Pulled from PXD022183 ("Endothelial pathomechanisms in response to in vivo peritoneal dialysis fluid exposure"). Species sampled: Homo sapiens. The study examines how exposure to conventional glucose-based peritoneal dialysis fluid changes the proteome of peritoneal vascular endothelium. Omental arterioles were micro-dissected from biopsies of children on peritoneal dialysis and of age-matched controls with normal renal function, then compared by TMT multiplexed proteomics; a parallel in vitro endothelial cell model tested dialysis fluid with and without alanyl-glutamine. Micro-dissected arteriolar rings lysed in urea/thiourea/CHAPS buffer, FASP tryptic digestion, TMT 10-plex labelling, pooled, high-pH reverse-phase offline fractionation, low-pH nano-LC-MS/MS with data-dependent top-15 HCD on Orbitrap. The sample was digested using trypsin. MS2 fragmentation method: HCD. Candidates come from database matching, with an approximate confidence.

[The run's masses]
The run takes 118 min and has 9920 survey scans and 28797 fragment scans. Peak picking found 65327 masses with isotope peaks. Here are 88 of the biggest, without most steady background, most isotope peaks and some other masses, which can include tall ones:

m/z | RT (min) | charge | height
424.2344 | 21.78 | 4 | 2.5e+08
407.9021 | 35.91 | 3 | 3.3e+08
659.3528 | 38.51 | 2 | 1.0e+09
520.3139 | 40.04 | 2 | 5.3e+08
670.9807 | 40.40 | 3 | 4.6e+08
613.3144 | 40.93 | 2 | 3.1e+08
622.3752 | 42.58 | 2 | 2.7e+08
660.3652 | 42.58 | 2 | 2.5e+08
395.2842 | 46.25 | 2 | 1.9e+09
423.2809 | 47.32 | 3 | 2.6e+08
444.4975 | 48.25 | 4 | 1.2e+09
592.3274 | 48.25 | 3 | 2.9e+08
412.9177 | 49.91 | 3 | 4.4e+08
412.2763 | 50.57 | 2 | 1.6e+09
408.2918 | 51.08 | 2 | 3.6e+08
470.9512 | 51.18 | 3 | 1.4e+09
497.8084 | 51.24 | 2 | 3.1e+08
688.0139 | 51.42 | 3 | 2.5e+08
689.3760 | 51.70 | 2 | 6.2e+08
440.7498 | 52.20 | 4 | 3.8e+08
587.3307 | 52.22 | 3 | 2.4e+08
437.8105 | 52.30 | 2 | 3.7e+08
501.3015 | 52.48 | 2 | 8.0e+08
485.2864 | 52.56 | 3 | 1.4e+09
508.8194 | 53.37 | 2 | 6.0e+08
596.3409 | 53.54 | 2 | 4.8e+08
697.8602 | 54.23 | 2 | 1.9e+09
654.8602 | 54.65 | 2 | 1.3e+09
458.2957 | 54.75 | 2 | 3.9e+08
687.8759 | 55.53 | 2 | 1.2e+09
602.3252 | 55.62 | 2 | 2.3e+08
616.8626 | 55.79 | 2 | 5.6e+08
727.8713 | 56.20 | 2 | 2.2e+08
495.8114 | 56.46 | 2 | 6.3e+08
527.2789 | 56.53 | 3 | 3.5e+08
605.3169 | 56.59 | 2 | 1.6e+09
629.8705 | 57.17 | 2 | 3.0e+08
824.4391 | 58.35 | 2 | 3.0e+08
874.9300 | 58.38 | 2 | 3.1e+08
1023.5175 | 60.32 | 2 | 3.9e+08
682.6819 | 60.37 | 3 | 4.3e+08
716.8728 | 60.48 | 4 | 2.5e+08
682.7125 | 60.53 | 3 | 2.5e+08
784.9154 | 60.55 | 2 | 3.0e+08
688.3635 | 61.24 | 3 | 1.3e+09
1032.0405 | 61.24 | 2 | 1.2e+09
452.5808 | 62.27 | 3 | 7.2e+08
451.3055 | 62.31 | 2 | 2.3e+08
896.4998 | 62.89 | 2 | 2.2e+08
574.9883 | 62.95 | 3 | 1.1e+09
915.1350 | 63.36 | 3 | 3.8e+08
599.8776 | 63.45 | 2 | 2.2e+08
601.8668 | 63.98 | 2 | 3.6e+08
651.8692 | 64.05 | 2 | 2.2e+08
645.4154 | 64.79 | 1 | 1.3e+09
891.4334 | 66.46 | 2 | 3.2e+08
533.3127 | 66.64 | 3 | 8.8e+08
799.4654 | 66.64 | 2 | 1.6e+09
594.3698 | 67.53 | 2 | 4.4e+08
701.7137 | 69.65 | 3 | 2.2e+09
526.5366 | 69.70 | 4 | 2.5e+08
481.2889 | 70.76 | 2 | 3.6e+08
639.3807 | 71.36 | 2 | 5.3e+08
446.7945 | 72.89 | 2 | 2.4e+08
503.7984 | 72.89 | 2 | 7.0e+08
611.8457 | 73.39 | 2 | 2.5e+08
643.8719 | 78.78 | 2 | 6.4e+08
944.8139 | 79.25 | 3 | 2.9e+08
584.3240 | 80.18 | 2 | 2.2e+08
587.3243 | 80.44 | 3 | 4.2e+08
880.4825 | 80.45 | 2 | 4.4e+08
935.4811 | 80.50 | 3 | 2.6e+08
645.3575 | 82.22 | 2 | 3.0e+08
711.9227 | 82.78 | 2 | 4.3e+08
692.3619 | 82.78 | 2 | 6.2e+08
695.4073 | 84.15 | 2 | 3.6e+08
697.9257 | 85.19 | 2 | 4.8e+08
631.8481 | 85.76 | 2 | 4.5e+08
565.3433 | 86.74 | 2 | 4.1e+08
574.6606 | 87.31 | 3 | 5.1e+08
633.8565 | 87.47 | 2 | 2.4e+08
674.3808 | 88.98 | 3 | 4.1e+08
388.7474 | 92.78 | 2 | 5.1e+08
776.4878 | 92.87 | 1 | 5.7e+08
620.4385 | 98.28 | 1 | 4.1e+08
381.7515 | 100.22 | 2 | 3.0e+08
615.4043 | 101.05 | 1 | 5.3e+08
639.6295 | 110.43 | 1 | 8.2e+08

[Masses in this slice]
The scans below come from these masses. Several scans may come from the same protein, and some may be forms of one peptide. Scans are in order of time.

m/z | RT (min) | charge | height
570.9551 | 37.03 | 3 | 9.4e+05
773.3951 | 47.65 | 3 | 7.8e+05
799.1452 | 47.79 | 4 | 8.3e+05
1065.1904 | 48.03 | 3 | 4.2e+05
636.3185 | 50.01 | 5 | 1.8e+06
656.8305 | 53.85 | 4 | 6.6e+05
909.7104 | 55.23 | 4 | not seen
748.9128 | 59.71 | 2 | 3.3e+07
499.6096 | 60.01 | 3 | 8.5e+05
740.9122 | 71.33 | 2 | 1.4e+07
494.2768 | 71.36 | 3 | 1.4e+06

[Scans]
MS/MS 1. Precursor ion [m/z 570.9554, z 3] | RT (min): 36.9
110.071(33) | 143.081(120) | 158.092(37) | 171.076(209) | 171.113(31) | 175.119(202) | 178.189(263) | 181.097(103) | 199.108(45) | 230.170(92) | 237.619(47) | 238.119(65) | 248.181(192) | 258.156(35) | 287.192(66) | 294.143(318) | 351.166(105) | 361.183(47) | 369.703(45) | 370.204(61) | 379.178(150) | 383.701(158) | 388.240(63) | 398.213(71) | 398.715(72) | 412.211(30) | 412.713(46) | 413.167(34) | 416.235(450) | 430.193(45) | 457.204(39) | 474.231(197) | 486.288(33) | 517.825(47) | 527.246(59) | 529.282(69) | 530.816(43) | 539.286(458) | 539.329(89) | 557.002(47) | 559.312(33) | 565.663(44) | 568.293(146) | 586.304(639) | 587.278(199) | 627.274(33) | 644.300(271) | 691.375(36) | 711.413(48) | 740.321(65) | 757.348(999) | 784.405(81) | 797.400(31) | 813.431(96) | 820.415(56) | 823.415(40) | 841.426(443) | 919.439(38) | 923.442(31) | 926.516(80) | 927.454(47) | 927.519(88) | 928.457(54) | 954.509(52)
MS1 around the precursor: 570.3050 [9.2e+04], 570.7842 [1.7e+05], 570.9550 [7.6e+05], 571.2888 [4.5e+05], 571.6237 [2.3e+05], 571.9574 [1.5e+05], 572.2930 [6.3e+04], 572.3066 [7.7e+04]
Best match: (+229.16)-GEP(+15.99)GPTGLP(+15.99)GP(+15.99)P(+15.99)GER
Confidence: 0.90
Peaks accounted for: 757.35 [y7]; 586.30 [b4]; 539.29 [int P(+15.99)GPTGL]; 416.24 [b2]; 841.43 [b7]; 294.14 [y5(2+)]; 644.30 [y6]; 171.08 [int P(+15.99)G]; 175.12 [y1]; 587.28 [y5]; 474.23 [y4]; 379.18 [y7(2+)]; 568.29 [b4-H2O]; 143.08 [int P(+15.99)G-CO]; 181.10 [y3(2+)]; 813.43 [a7]; 230.17 [whole tag]; 927.52 [a8 iso1]; 784.41 [b6]; 926.52 [a8]; 529.28 [b3]; 287.19 [b1]; 740.32 [y7-NH3]; 388.24 [a2]; 928.46 [y9 iso1]; 954.51 [b8]; 237.62 [y4(2+)]; 361.18 [y3]; 927.45 [y9]; 199.11 [int PT]; 823.42 [b7-H2O]; 457.20 [y4-NH3]; 158.09 [y1-NH3]; 413.17 [int P(+15.99)P(+15.99)GE]; 627.27 [y6-NH3]; 171.11 [int GL]

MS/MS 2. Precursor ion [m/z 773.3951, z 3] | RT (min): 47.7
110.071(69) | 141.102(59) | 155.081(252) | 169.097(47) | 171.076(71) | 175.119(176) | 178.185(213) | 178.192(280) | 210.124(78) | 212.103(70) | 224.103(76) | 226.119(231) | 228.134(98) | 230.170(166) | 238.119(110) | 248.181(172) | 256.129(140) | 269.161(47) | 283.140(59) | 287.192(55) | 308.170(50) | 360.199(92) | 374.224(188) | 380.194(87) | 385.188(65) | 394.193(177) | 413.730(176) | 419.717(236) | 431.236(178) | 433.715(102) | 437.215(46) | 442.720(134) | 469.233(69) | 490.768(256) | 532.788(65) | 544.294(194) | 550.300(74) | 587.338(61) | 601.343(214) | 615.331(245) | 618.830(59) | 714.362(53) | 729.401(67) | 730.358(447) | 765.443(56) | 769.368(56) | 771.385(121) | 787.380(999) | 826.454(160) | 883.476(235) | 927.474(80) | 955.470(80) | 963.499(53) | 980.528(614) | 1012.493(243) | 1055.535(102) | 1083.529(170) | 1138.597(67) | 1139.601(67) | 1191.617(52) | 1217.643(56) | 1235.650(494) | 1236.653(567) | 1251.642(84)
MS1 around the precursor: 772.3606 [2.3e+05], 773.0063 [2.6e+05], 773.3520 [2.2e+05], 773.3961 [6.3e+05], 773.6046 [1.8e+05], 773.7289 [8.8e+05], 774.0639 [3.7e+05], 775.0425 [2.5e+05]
Best match: (+229.16)-GSP(+15.99)GADGPAGAPGTPGPQGIAGQR
Confidence: 0.75
Peaks accounted for: 787.38 [b7]; 980.53 [y10]; 1236.65 [y13 iso1]; 1235.65 [y13]; 730.36 [b6]; 490.77 [y10(2+)]; 155.08 [int GP]; 615.33 [b5]; 1012.49 [b10]; 883.48 [y9]; 226.12 [int PQ]; 601.34 [y6]; 544.29 [b4]; 374.22 [b2]; 431.24 [y4]; 175.12 [y1]; 413.73 [y8(2+)]; 1083.53 [b11]; 230.17 [whole tag]; 826.45 [y8]; 256.13 [int PGT]; 238.12 [int PGT-H2O]; 1055.54 [a11]; 360.20 [y3]; 380.19 [int PGPQ]; 955.47 [b9]; 927.47 [a9]; 550.30 [int PGPQGI]; 171.08 [int P(+15.99)G]; 1139.60 [y12 iso1]; 729.40 [y7]; 1138.60 [y12]; 587.34 [a5]; 141.10 [int PA-CO]; 283.14 [int GPQ]; 769.37 [b7-H2O]; 1217.64 [y13-H2O]; 287.19 [b1]; 963.50 [y10-NH3]; 169.10 [int PA]; 437.22 [int PGPQG]

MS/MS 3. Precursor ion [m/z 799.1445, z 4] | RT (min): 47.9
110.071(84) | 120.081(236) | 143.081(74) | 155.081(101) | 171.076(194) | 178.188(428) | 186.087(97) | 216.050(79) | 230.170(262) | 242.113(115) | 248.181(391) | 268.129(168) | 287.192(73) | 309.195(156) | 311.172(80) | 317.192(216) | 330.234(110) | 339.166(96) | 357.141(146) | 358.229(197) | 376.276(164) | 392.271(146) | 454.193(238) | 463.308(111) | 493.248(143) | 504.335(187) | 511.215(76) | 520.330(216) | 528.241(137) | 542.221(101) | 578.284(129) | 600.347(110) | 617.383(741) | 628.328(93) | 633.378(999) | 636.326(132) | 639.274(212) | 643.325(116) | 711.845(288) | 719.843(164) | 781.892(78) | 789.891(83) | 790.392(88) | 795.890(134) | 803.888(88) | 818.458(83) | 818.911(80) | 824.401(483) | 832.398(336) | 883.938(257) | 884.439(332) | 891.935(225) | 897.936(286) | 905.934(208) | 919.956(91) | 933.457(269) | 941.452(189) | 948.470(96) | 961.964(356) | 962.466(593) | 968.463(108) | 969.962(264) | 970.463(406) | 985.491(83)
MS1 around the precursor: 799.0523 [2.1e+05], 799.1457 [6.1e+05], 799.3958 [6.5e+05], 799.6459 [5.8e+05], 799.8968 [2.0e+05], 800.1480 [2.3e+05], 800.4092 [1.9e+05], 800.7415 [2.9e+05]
Best match: (+229.16)-GAP(+15.99)GDRGEP(+15.99)GPP(+15.99)GPAGFAGP(+15.99)P(+15.99)GADGQP(+15.99)GAK(+229.16)
Confidence: 0.25
Other candidates: (+229.16)-GAP(+15.99)GDRGEP(+15.99)GPP(+15.99)GP(+15.99)AGFAGPP(+15.99)GADGQP(+15.99)GAK(+229.16), 0.05; (+229.16)-GAP(+15.99)GDRGEP(+15.99)GP(+15.99)P(+15.99)GPAGFAGPP(+15.99)GADGQP(+15.99)GAK(+229.16), 0.05
Too few site-determining ions to place the modification firmly.
Peaks accounted for (best match): 617.38 [y4]; 962.47 [y19-H2O(2+)]; 824.40 [b16(2+)]; 961.96 [b19(2+)]; 711.85 [b13(2+)]; 897.94 [b17(2+)]; 933.46 [b18(2+)]; 230.17 [whole tag]; 120.08 [Imm-F]; 358.23 [b2]; 171.08 [int P(+15.99)G]; 504.34 [y3]; 268.13 [int P(+15.99)GP]; 376.28 [y1]; 309.20 [y4(2+)]; 357.14 [int AP(+15.99)GD]; 493.25 [b8(2+)]; 795.89 [b15(2+)]; 636.33 [y11(2+)]; 578.28 [b10(2+)]; 643.33 [b5]; 242.11 [int QP(+15.99)]; 330.23 [a2]; 968.46 [b8-NH3]; 542.22 [int P(+15.99)GADGQ]; 155.08 [int GP]; 186.09 [int GQ]; 339.17 [int P(+15.99)GPA]; 985.49 [b8]; 143.08 [int P(+15.99)G-CO]; 287.19 [b1]

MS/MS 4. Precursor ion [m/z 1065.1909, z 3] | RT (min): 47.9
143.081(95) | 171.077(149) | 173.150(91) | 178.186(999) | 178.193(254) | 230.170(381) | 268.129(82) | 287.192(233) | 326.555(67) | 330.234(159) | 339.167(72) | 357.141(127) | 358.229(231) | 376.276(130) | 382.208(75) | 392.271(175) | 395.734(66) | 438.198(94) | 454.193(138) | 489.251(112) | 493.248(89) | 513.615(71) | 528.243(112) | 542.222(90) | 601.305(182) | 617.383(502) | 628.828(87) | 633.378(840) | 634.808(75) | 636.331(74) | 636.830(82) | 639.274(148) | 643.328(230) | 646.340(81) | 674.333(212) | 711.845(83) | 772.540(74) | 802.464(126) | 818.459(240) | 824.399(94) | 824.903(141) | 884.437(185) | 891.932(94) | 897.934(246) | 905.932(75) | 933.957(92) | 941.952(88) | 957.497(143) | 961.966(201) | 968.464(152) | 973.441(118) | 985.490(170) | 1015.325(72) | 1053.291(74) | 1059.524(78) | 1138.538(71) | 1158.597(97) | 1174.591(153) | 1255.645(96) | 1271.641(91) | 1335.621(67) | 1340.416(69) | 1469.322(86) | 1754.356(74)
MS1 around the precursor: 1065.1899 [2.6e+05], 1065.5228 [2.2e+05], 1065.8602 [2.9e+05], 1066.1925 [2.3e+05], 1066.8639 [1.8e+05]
Best match: (+229.16)-GAP(+15.99)GDRGEP(+15.99)GP(+15.99)PGPAGFAGP(+15.99)P(+15.99)GADGQP(+15.99)GAK(+229.16)
Confidence: 0.20
Other candidates: (+229.16)-GAP(+15.99)GDRGEP(+15.99)GPP(+15.99)GPAGFAGP(+15.99)P(+15.99)GADGQP(+15.99)GAK(+229.16), 0.20
Too few site-determining ions to place the modification firmly.
Peaks accounted for (best match): 617.38 [y4]; 230.17 [whole tag]; 897.93 [b17(2+)]; 287.19 [b1]; 358.23 [b2]; 643.33 [b5]; 674.33 [b12-H2O(2+)]; 961.97 [b19(2+)]; 985.49 [b8]; 330.23 [a2]; 968.46 [b8-NH3]; 957.50 [a8]; 824.90 [b16(2+) iso1]; 376.28 [y1]; 357.14 [int AP(+15.99)GD]; 802.46 [y6]; 1158.60 [y10]; 438.20 [int P(+15.99)GP(+15.99)PG]; 824.40 [b16(2+)]; 1271.64 [y11]; 542.22 [int P(+15.99)GADGQ]; 493.25 [b8(2+)]; 711.85 [b13(2+)]; 636.83 [y11(2+) iso1]; 268.13 [int GP(+15.99)P]; 1059.52 [parent-NH3(3+)]; 634.81 [b11(2+)]; 636.33 [y11(2+)]; 1138.54 [b10-NH3]

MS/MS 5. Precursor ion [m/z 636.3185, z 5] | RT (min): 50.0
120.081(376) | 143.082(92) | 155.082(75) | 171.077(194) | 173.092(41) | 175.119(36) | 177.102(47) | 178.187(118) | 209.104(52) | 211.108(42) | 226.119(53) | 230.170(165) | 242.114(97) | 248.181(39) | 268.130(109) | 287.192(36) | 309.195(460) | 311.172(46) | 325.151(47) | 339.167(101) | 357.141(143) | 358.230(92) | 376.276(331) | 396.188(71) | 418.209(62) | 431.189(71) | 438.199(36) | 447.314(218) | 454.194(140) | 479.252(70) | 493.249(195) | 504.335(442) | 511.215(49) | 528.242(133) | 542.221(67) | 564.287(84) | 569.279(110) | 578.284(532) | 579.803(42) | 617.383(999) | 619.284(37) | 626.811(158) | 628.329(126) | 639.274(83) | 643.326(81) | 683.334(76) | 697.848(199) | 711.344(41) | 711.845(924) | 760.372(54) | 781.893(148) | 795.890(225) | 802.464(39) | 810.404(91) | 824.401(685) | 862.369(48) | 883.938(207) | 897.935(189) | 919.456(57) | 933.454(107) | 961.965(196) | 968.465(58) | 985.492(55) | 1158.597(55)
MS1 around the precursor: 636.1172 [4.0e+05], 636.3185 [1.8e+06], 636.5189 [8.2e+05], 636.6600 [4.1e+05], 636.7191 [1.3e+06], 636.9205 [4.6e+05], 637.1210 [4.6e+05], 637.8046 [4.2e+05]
Best match: (+229.16)-GAP(+15.99)GDRGEP(+15.99)GPP(+15.99)GPAGFAGPP(+15.99)GADGQP(+15.99)GAK(+229.16)
Confidence: 0.70
Peaks accounted for: 617.38 [y4]; 711.85 [b13(2+)]; 824.40 [b16(2+)]; 578.28 [b10(2+)]; 309.20 [y4(2+)]; 504.34 [y3]; 120.08 [Imm-F]; 376.28 [y1]; 795.89 [b15(2+)]; 447.31 [y2]; 961.97 [b19(2+)]; 493.25 [b8(2+)]; 171.08 [int P(+15.99)G]; 897.94 [b17(2+)]; 230.17 [whole tag]; 626.81 [b11(2+)]; 357.14 [int AP(+15.99)GD]; 454.19 [int PP(+15.99)GAD]; 628.33 [y11(2+)]; 569.28 [b10-H2O(2+)]; 268.13 [int P(+15.99)GP]; 933.45 [b18(2+)]; 339.17 [int P(+15.99)GPA]; 242.11 [int QP(+15.99)]; 358.23 [b2]; 143.08 [int P(+15.99)G-CO]; 643.33 [b5]; 683.33 [b12(2+)]; 155.08 [int GP]; 396.19 [int P(+15.99)GPAG]; 542.22 [int P(+15.99)GADGQ]; 968.47 [b8-NH3]; 985.49 [b8]; 1158.60 [y10]; 760.37 [b14(2+)]; 226.12 [int GPA]; 511.22 [int PP(+15.99)GADG]; 325.15 [int GPP(+15.99)G]; 211.11 [int PP(+15.99)]; 579.80 [y10(2+)]; 802.46 [y6]; 438.20 [int P(+15.99)GPP(+15.99)G]; 287.19 [b1]

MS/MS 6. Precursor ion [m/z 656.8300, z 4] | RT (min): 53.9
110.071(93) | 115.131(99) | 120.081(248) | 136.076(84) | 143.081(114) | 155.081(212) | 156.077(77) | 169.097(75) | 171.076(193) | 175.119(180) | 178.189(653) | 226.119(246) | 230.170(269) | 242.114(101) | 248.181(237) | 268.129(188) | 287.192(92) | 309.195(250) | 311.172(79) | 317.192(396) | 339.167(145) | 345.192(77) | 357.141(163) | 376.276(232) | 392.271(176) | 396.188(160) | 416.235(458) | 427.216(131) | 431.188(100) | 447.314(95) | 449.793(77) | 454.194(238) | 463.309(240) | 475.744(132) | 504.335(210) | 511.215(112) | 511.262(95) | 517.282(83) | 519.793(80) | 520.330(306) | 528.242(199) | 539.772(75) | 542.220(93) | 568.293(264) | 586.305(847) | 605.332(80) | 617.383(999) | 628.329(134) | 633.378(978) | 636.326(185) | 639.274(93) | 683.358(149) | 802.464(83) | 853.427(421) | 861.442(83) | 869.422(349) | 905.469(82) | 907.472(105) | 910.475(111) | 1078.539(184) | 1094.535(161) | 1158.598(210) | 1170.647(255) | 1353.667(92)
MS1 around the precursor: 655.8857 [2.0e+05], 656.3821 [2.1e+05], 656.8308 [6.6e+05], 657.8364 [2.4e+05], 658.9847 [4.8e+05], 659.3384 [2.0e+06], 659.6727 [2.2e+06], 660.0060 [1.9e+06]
Best match: (+229.16)-GEP(+15.99)GPP(+15.99)GPAGFAGP(+15.99)P(+15.99)GADGQP(+15.99)GAK(+229.16)
Confidence: 0.75
Peaks accounted for: 617.38 [y4]; 586.31 [b4]; 416.24 [b2]; 853.43 [b7]; 230.17 [whole tag]; 568.29 [b4-H2O]; 309.20 [y4(2+)]; 120.08 [Imm-F]; 226.12 [int GPA]; 376.28 [y1]; 1158.60 [y10]; 504.34 [y3]; 268.13 [int P(+15.99)GP]; 636.33 [y11(2+)]; 1078.54 [b10]; 357.14 [int P(+15.99)GAD]; 396.19 [int P(+15.99)GPAG]; 683.36 [b5]; 339.17 [int P(+15.99)GPA]; 242.11 [int AGP(+15.99)]; 447.31 [y2]; 542.22 [int P(+15.99)GADGQ]; 287.19 [b1]; 1353.67 [b13]; 802.46 [y6]

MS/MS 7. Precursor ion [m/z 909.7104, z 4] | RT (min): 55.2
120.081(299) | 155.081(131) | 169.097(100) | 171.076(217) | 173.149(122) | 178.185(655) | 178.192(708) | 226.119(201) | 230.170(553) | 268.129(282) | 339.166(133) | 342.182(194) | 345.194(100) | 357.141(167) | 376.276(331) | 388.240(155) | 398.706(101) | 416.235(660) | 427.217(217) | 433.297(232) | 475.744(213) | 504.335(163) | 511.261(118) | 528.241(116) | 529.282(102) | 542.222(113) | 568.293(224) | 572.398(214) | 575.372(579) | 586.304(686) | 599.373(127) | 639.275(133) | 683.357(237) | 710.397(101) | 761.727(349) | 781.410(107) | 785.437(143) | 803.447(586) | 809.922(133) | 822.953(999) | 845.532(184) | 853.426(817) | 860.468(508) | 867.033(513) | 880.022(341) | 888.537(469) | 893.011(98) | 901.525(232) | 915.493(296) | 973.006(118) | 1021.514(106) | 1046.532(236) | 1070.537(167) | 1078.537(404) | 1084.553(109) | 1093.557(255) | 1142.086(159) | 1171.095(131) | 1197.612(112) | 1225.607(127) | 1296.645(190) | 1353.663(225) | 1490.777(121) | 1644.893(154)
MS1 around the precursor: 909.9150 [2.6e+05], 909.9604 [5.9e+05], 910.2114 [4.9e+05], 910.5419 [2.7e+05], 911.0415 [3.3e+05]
Best match: (+229.16)-GEP(+15.99)GPP(+15.99)GPAGFAGPP(+15.99)GADGQP(+15.99)GAK(+229.16)GEP(+15.99)GDAGAK(+229.16)
Confidence: 0.70
Peaks accounted for: 822.95 [y13(2+)]; 853.43 [b7]; 586.30 [b4]; 416.24 [b2]; 575.37 [y4]; 230.17 [whole tag]; 860.47 [y7]; 1078.54 [b10]; 761.73 [y20(3+)]; 376.28 [y1]; 120.08 [Imm-F]; 915.49 [y15(2+)]; 268.13 [int P(+15.99)GP]; 1093.56 [y19(2+)]; 683.36 [b5]; 1046.53 [y9]; 1353.66 [b13]; 568.29 [b4-H2O]; 171.08 [int P(+15.99)G]; 226.12 [int GPA]; 1296.65 [b12]; 357.14 [int P(+15.99)GAD]; 504.34 [y3]; 1142.09 [y20(2+)]; 388.24 [a2]; 1644.89 [y13]; 785.44 [int P(+15.99)GAK(+229.16)GE]; 339.17 [int P(+15.99)GPA]; 155.08 [int GP]; 599.37 [int P(+15.99)GAK(+229.16)]; 1225.61 [b11]; 973.01 [y16(2+)]; 542.22 [int P(+15.99)GADGQ]; 1197.61 [y22-NH3(2+)]; 1084.55 [y19-H2O(2+)]; 1021.51 [b9]; 529.28 [b3]; 169.10 [int PA]

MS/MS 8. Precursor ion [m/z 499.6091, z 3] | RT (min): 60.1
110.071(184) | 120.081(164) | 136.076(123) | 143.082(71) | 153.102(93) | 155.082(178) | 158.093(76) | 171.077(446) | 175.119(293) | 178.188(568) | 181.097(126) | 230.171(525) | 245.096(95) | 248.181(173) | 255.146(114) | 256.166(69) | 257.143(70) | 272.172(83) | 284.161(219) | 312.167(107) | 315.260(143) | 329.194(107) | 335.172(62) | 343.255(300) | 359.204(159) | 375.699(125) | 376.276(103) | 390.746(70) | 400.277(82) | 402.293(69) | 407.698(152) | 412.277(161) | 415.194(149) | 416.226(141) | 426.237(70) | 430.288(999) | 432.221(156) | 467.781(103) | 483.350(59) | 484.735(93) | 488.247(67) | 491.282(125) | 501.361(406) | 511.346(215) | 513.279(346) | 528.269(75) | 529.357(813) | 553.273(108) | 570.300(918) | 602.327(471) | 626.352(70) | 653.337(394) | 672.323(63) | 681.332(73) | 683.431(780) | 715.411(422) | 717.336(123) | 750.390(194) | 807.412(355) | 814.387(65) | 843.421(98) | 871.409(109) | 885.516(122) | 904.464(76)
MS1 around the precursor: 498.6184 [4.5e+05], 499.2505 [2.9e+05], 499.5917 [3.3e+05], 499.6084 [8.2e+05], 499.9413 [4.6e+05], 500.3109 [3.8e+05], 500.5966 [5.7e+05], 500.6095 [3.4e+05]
Best match: (+229.16)-ISVPGPM(+15.99)GPSGPR
Confidence: 0.95
Peaks accounted for: 430.29 [b2]; 570.30 [y6]; 529.36 [b3]; 683.43 [b5]; 230.17 [whole tag]; 501.36 [a3]; 653.34 [y7-CH4SO]; 807.41 [y9-CH4SO]; 513.28 [y5]; 343.26 [b1]; 175.12 [y1]; 284.16 [int SVP]; 511.35 [b3-H2O]; 750.39 [y8-CH4SO]; 155.08 [int PG]; 412.28 [b2-H2O]; 407.70 [y8(2+)]; 315.26 [a1]; 416.23 [y4]; 375.70 [y8-CH4SO(2+)]; 717.34 [y7]; 255.15 [y2-NH3]; 871.41 [y9]; 553.27 [y6-NH3]; 312.17 [y3-NH3]; 329.19 [y3]; 245.10 [int PM(+15.99)]; 484.74 [y10(2+)]; 272.17 [y2]; 904.46 [y10-CH4SO]; 158.09 [y1-NH3]; 257.14 [y5(2+)]; 402.29 [a2]; 814.39 [y8]

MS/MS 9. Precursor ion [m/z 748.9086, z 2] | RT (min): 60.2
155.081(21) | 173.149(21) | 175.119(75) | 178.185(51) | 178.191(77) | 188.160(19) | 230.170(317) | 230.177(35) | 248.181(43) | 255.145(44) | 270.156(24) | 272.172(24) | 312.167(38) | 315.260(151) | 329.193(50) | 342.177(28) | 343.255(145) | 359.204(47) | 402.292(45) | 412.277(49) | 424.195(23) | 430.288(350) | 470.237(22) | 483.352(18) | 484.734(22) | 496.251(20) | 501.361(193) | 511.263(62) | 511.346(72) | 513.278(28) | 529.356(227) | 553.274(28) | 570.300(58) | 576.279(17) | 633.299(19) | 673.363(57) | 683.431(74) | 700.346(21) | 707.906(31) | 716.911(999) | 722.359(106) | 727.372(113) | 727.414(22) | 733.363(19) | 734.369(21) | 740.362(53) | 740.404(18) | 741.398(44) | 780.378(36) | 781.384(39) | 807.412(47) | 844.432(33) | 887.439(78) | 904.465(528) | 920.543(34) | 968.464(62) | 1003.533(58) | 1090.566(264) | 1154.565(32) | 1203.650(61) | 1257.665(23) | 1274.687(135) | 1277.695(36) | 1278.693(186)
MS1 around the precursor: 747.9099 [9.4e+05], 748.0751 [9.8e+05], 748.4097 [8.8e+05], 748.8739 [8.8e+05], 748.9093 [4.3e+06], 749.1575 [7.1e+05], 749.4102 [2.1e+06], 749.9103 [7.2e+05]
The same neutral mass as scan 8, in a different charge state and at about the same time. The peaks in common include scan 8's b3, b5, y1, y2, y3, y5, y6 and y10(2+).
Best match: (+229.16)-ISVPGPM(+15.99)GPSGPR
Confidence: 0.55
Other candidates: (+229.16)-ISVPGP(+15.99)MGPSGPR, 0.20; (+229.16)-ISVP(+15.99)GPMGPSGPR, 0.20
Too few site-determining ions to place the modification firmly.
Peaks accounted for (best match): 716.91 [parent-CH4SO(2+)]; 904.47 [y10-CH4SO]; 430.29 [b2]; 230.17 [whole tag]; 1090.57 [y12-CH4SO]; 529.36 [b3]; 501.36 [a3]; 315.26 [a1]; 343.26 [b1]; 175.12 [y1]; 683.43 [b5]; 511.35 [b3-H2O]; 968.46 [y10]; 570.30 [y6]; 1003.53 [y11-CH4SO]; 329.19 [y3]; 412.28 [b2-H2O]; 807.41 [y9-CH4SO]; 402.29 [a2]; 255.15 [y2-NH3]; 312.17 [y3-NH3]; 920.54 [b8-CH4SO]; 1154.57 [y12]; 513.28 [y5]; 553.27 [y6-NH3]; 272.17 [y2]; 484.73 [y10(2+)]; 496.25 [y5-NH3]

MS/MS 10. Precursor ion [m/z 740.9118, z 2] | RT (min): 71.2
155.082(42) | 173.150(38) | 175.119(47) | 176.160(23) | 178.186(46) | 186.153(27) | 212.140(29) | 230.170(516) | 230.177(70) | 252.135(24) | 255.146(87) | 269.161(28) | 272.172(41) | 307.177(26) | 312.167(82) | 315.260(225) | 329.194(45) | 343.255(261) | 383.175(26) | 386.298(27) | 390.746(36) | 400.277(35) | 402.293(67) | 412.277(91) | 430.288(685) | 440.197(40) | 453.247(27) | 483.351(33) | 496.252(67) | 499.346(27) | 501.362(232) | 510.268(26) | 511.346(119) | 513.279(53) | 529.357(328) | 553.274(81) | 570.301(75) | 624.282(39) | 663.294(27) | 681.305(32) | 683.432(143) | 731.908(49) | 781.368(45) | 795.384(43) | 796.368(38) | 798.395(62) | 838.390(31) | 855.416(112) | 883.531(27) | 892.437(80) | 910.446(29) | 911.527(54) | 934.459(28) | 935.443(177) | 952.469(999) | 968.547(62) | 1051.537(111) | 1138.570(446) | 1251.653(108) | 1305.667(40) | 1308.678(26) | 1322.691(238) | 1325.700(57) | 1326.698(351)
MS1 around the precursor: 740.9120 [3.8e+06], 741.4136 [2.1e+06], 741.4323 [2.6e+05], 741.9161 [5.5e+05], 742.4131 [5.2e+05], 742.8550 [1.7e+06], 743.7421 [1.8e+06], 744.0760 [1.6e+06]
Against scan 8, this peptide measures about 16.00 Da lighter. Shared peaks include that scan's b2, b3, b5, y1, y2, y3, y5 and y6. Shifted by that mass: that scan's y8 to 798.40, y9 to 855.42.
Best match: (+229.16)-ISVPGPMGPSGPR
Confidence: 0.99
Peaks accounted for: 952.47 [y10]; 430.29 [b2]; 230.17 [whole tag]; 1138.57 [y12]; 529.36 [b3]; 343.26 [b1]; 501.36 [a3]; 315.26 [a1]; 935.44 [y10-NH3]; 683.43 [b5]; 511.35 [b3-H2O]; 855.42 [y9]; 1051.54 [y11]; 412.28 [b2-H2O]; 255.15 [y2-NH3]; 312.17 [y3-NH3]; 553.27 [y6-NH3]; 570.30 [y6]; 402.29 [a2]; 496.25 [y5-NH3]; 798.40 [y8]; 968.55 [b8]; 911.53 [b7]; 513.28 [y5]; 731.91 [parent-H2O(2+)]; 175.12 [y1]; 781.37 [y8-NH3]; 329.19 [y3]; 155.08 [int PG]; 272.17 [y2]; 440.20 [int PGPMG]; 838.39 [y9-NH3]; 934.46 [y10-H2O]; 883.53 [a7]; 383.18 [int PGPM]; 252.14 [int PGP]

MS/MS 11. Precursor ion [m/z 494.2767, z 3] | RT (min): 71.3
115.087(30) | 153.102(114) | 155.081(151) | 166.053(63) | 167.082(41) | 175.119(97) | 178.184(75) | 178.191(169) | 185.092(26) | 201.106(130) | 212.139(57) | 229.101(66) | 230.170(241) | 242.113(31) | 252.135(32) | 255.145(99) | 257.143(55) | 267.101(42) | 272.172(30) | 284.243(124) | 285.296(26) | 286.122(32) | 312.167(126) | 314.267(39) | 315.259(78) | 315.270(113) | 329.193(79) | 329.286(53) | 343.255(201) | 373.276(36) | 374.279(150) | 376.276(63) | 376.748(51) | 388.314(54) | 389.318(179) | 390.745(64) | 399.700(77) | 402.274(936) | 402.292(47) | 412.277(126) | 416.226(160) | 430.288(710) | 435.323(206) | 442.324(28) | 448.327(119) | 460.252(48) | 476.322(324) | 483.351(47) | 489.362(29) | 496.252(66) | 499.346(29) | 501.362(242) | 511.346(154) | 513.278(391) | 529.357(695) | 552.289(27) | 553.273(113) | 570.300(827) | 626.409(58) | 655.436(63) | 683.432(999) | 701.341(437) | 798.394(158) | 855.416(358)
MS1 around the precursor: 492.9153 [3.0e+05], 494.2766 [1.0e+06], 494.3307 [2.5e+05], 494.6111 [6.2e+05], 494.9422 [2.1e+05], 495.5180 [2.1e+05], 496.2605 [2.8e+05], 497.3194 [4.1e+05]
Same neutral mass as scan 10, at another charge and at about the same time. The peaks in common include scan 10's b5, y1, y2, y3, y5, y6, y8 and y9.
Best match: (+229.16)-ISVPGPMGPSGPR
Confidence: 0.99
Peaks accounted for: 683.43 [b5]; 570.30 [y6]; 430.29 [b2]; 529.36 [b3]; 701.34 [y7]; 513.28 [y5]; 855.42 [y9]; 501.36 [a3]; 230.17 [whole tag]; 343.26 [b1]; 416.23 [y4]; 798.39 [y8]; 511.35 [b3-H2O]; 155.08 [int PG]; 201.11 [int PM-CO]; 412.28 [b2-H2O]; 312.17 [y3-NH3]; 553.27 [y6-NH3]; 255.15 [y2-NH3]; 175.12 [y1]; 329.19 [y3]; 315.26 [a1]; 399.70 [y8(2+)]; 229.10 [int PM]; 496.25 [y5-NH3]; 655.44 [a5]; 626.41 [b4]; 257.14 [y5(2+)]; 402.29 [a2]; 167.08 [int PS-H2O]; 286.12 [int GPM]; 252.14 [int PGP]; 242.11 [int GPS]; 272.17 [y2]; 552.29 [y6-H2O]; 185.09 [int PS]

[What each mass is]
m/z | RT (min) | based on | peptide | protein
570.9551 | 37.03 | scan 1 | (+229.16)-GEP(+15.99)GPTGLP(+15.99)GP(+15.99)P(+15.99)GER | COL1A1
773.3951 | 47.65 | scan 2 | (+229.16)-GSP(+15.99)GADGPAGAPGTPGPQGIAGQR (uncertain) | COL1A1, if the peptide is right
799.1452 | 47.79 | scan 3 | (+229.16)-GAP(+15.99)GDRGEP(+15.99)GPP(+15.99)GPAGFAGP(+15.99)P(+15.99)GADGQP(+15.99)GAK(+229.16) (only a guess) | COL1A1, if the peptide is right
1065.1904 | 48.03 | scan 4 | (+229.16)-GAP(+15.99)GDRGEP(+15.99)GP(+15.99)PGPAGFAGP(+15.99)P(+15.99)GADGQP(+15.99)GAK(+229.16) (only a guess) | COL1A1, if the peptide is right
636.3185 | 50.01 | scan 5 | (+229.16)-GAP(+15.99)GDRGEP(+15.99)GPP(+15.99)GPAGFAGPP(+15.99)GADGQP(+15.99)GAK(+229.16) (uncertain) | COL1A1, if the peptide is right
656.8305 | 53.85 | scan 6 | (+229.16)-GEP(+15.99)GPP(+15.99)GPAGFAGP(+15.99)P(+15.99)GADGQP(+15.99)GAK(+229.16) (uncertain) | COL1A1, if the peptide is right
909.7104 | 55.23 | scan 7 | (+229.16)-GEP(+15.99)GPP(+15.99)GPAGFAGPP(+15.99)GADGQP(+15.99)GAK(+229.16)GEP(+15.99)GDAGAK(+229.16) (uncertain) | COL1A1, if the peptide is right
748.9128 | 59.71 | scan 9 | (+229.16)-ISVPGPM(+15.99)GPSGPR (site uncertain) | COL1A1
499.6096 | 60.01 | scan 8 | (+229.16)-ISVPGPM(+15.99)GPSGPR | COL1A1
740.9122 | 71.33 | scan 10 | (+229.16)-ISVPGPMGPSGPR | COL1A1
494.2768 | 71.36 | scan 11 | (+229.16)-ISVPGPMGPSGPR | COL1A1

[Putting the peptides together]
- Scans 1, 8, 9, 10 and 11: 2 peptides of Collagen alpha-1(I) chain (COL1A1, P02452). These scans cover residues 175-187 and 473-487 of its 1464 residues. Scans 2, 3, 4, 5, 6 and 7 may belong here too.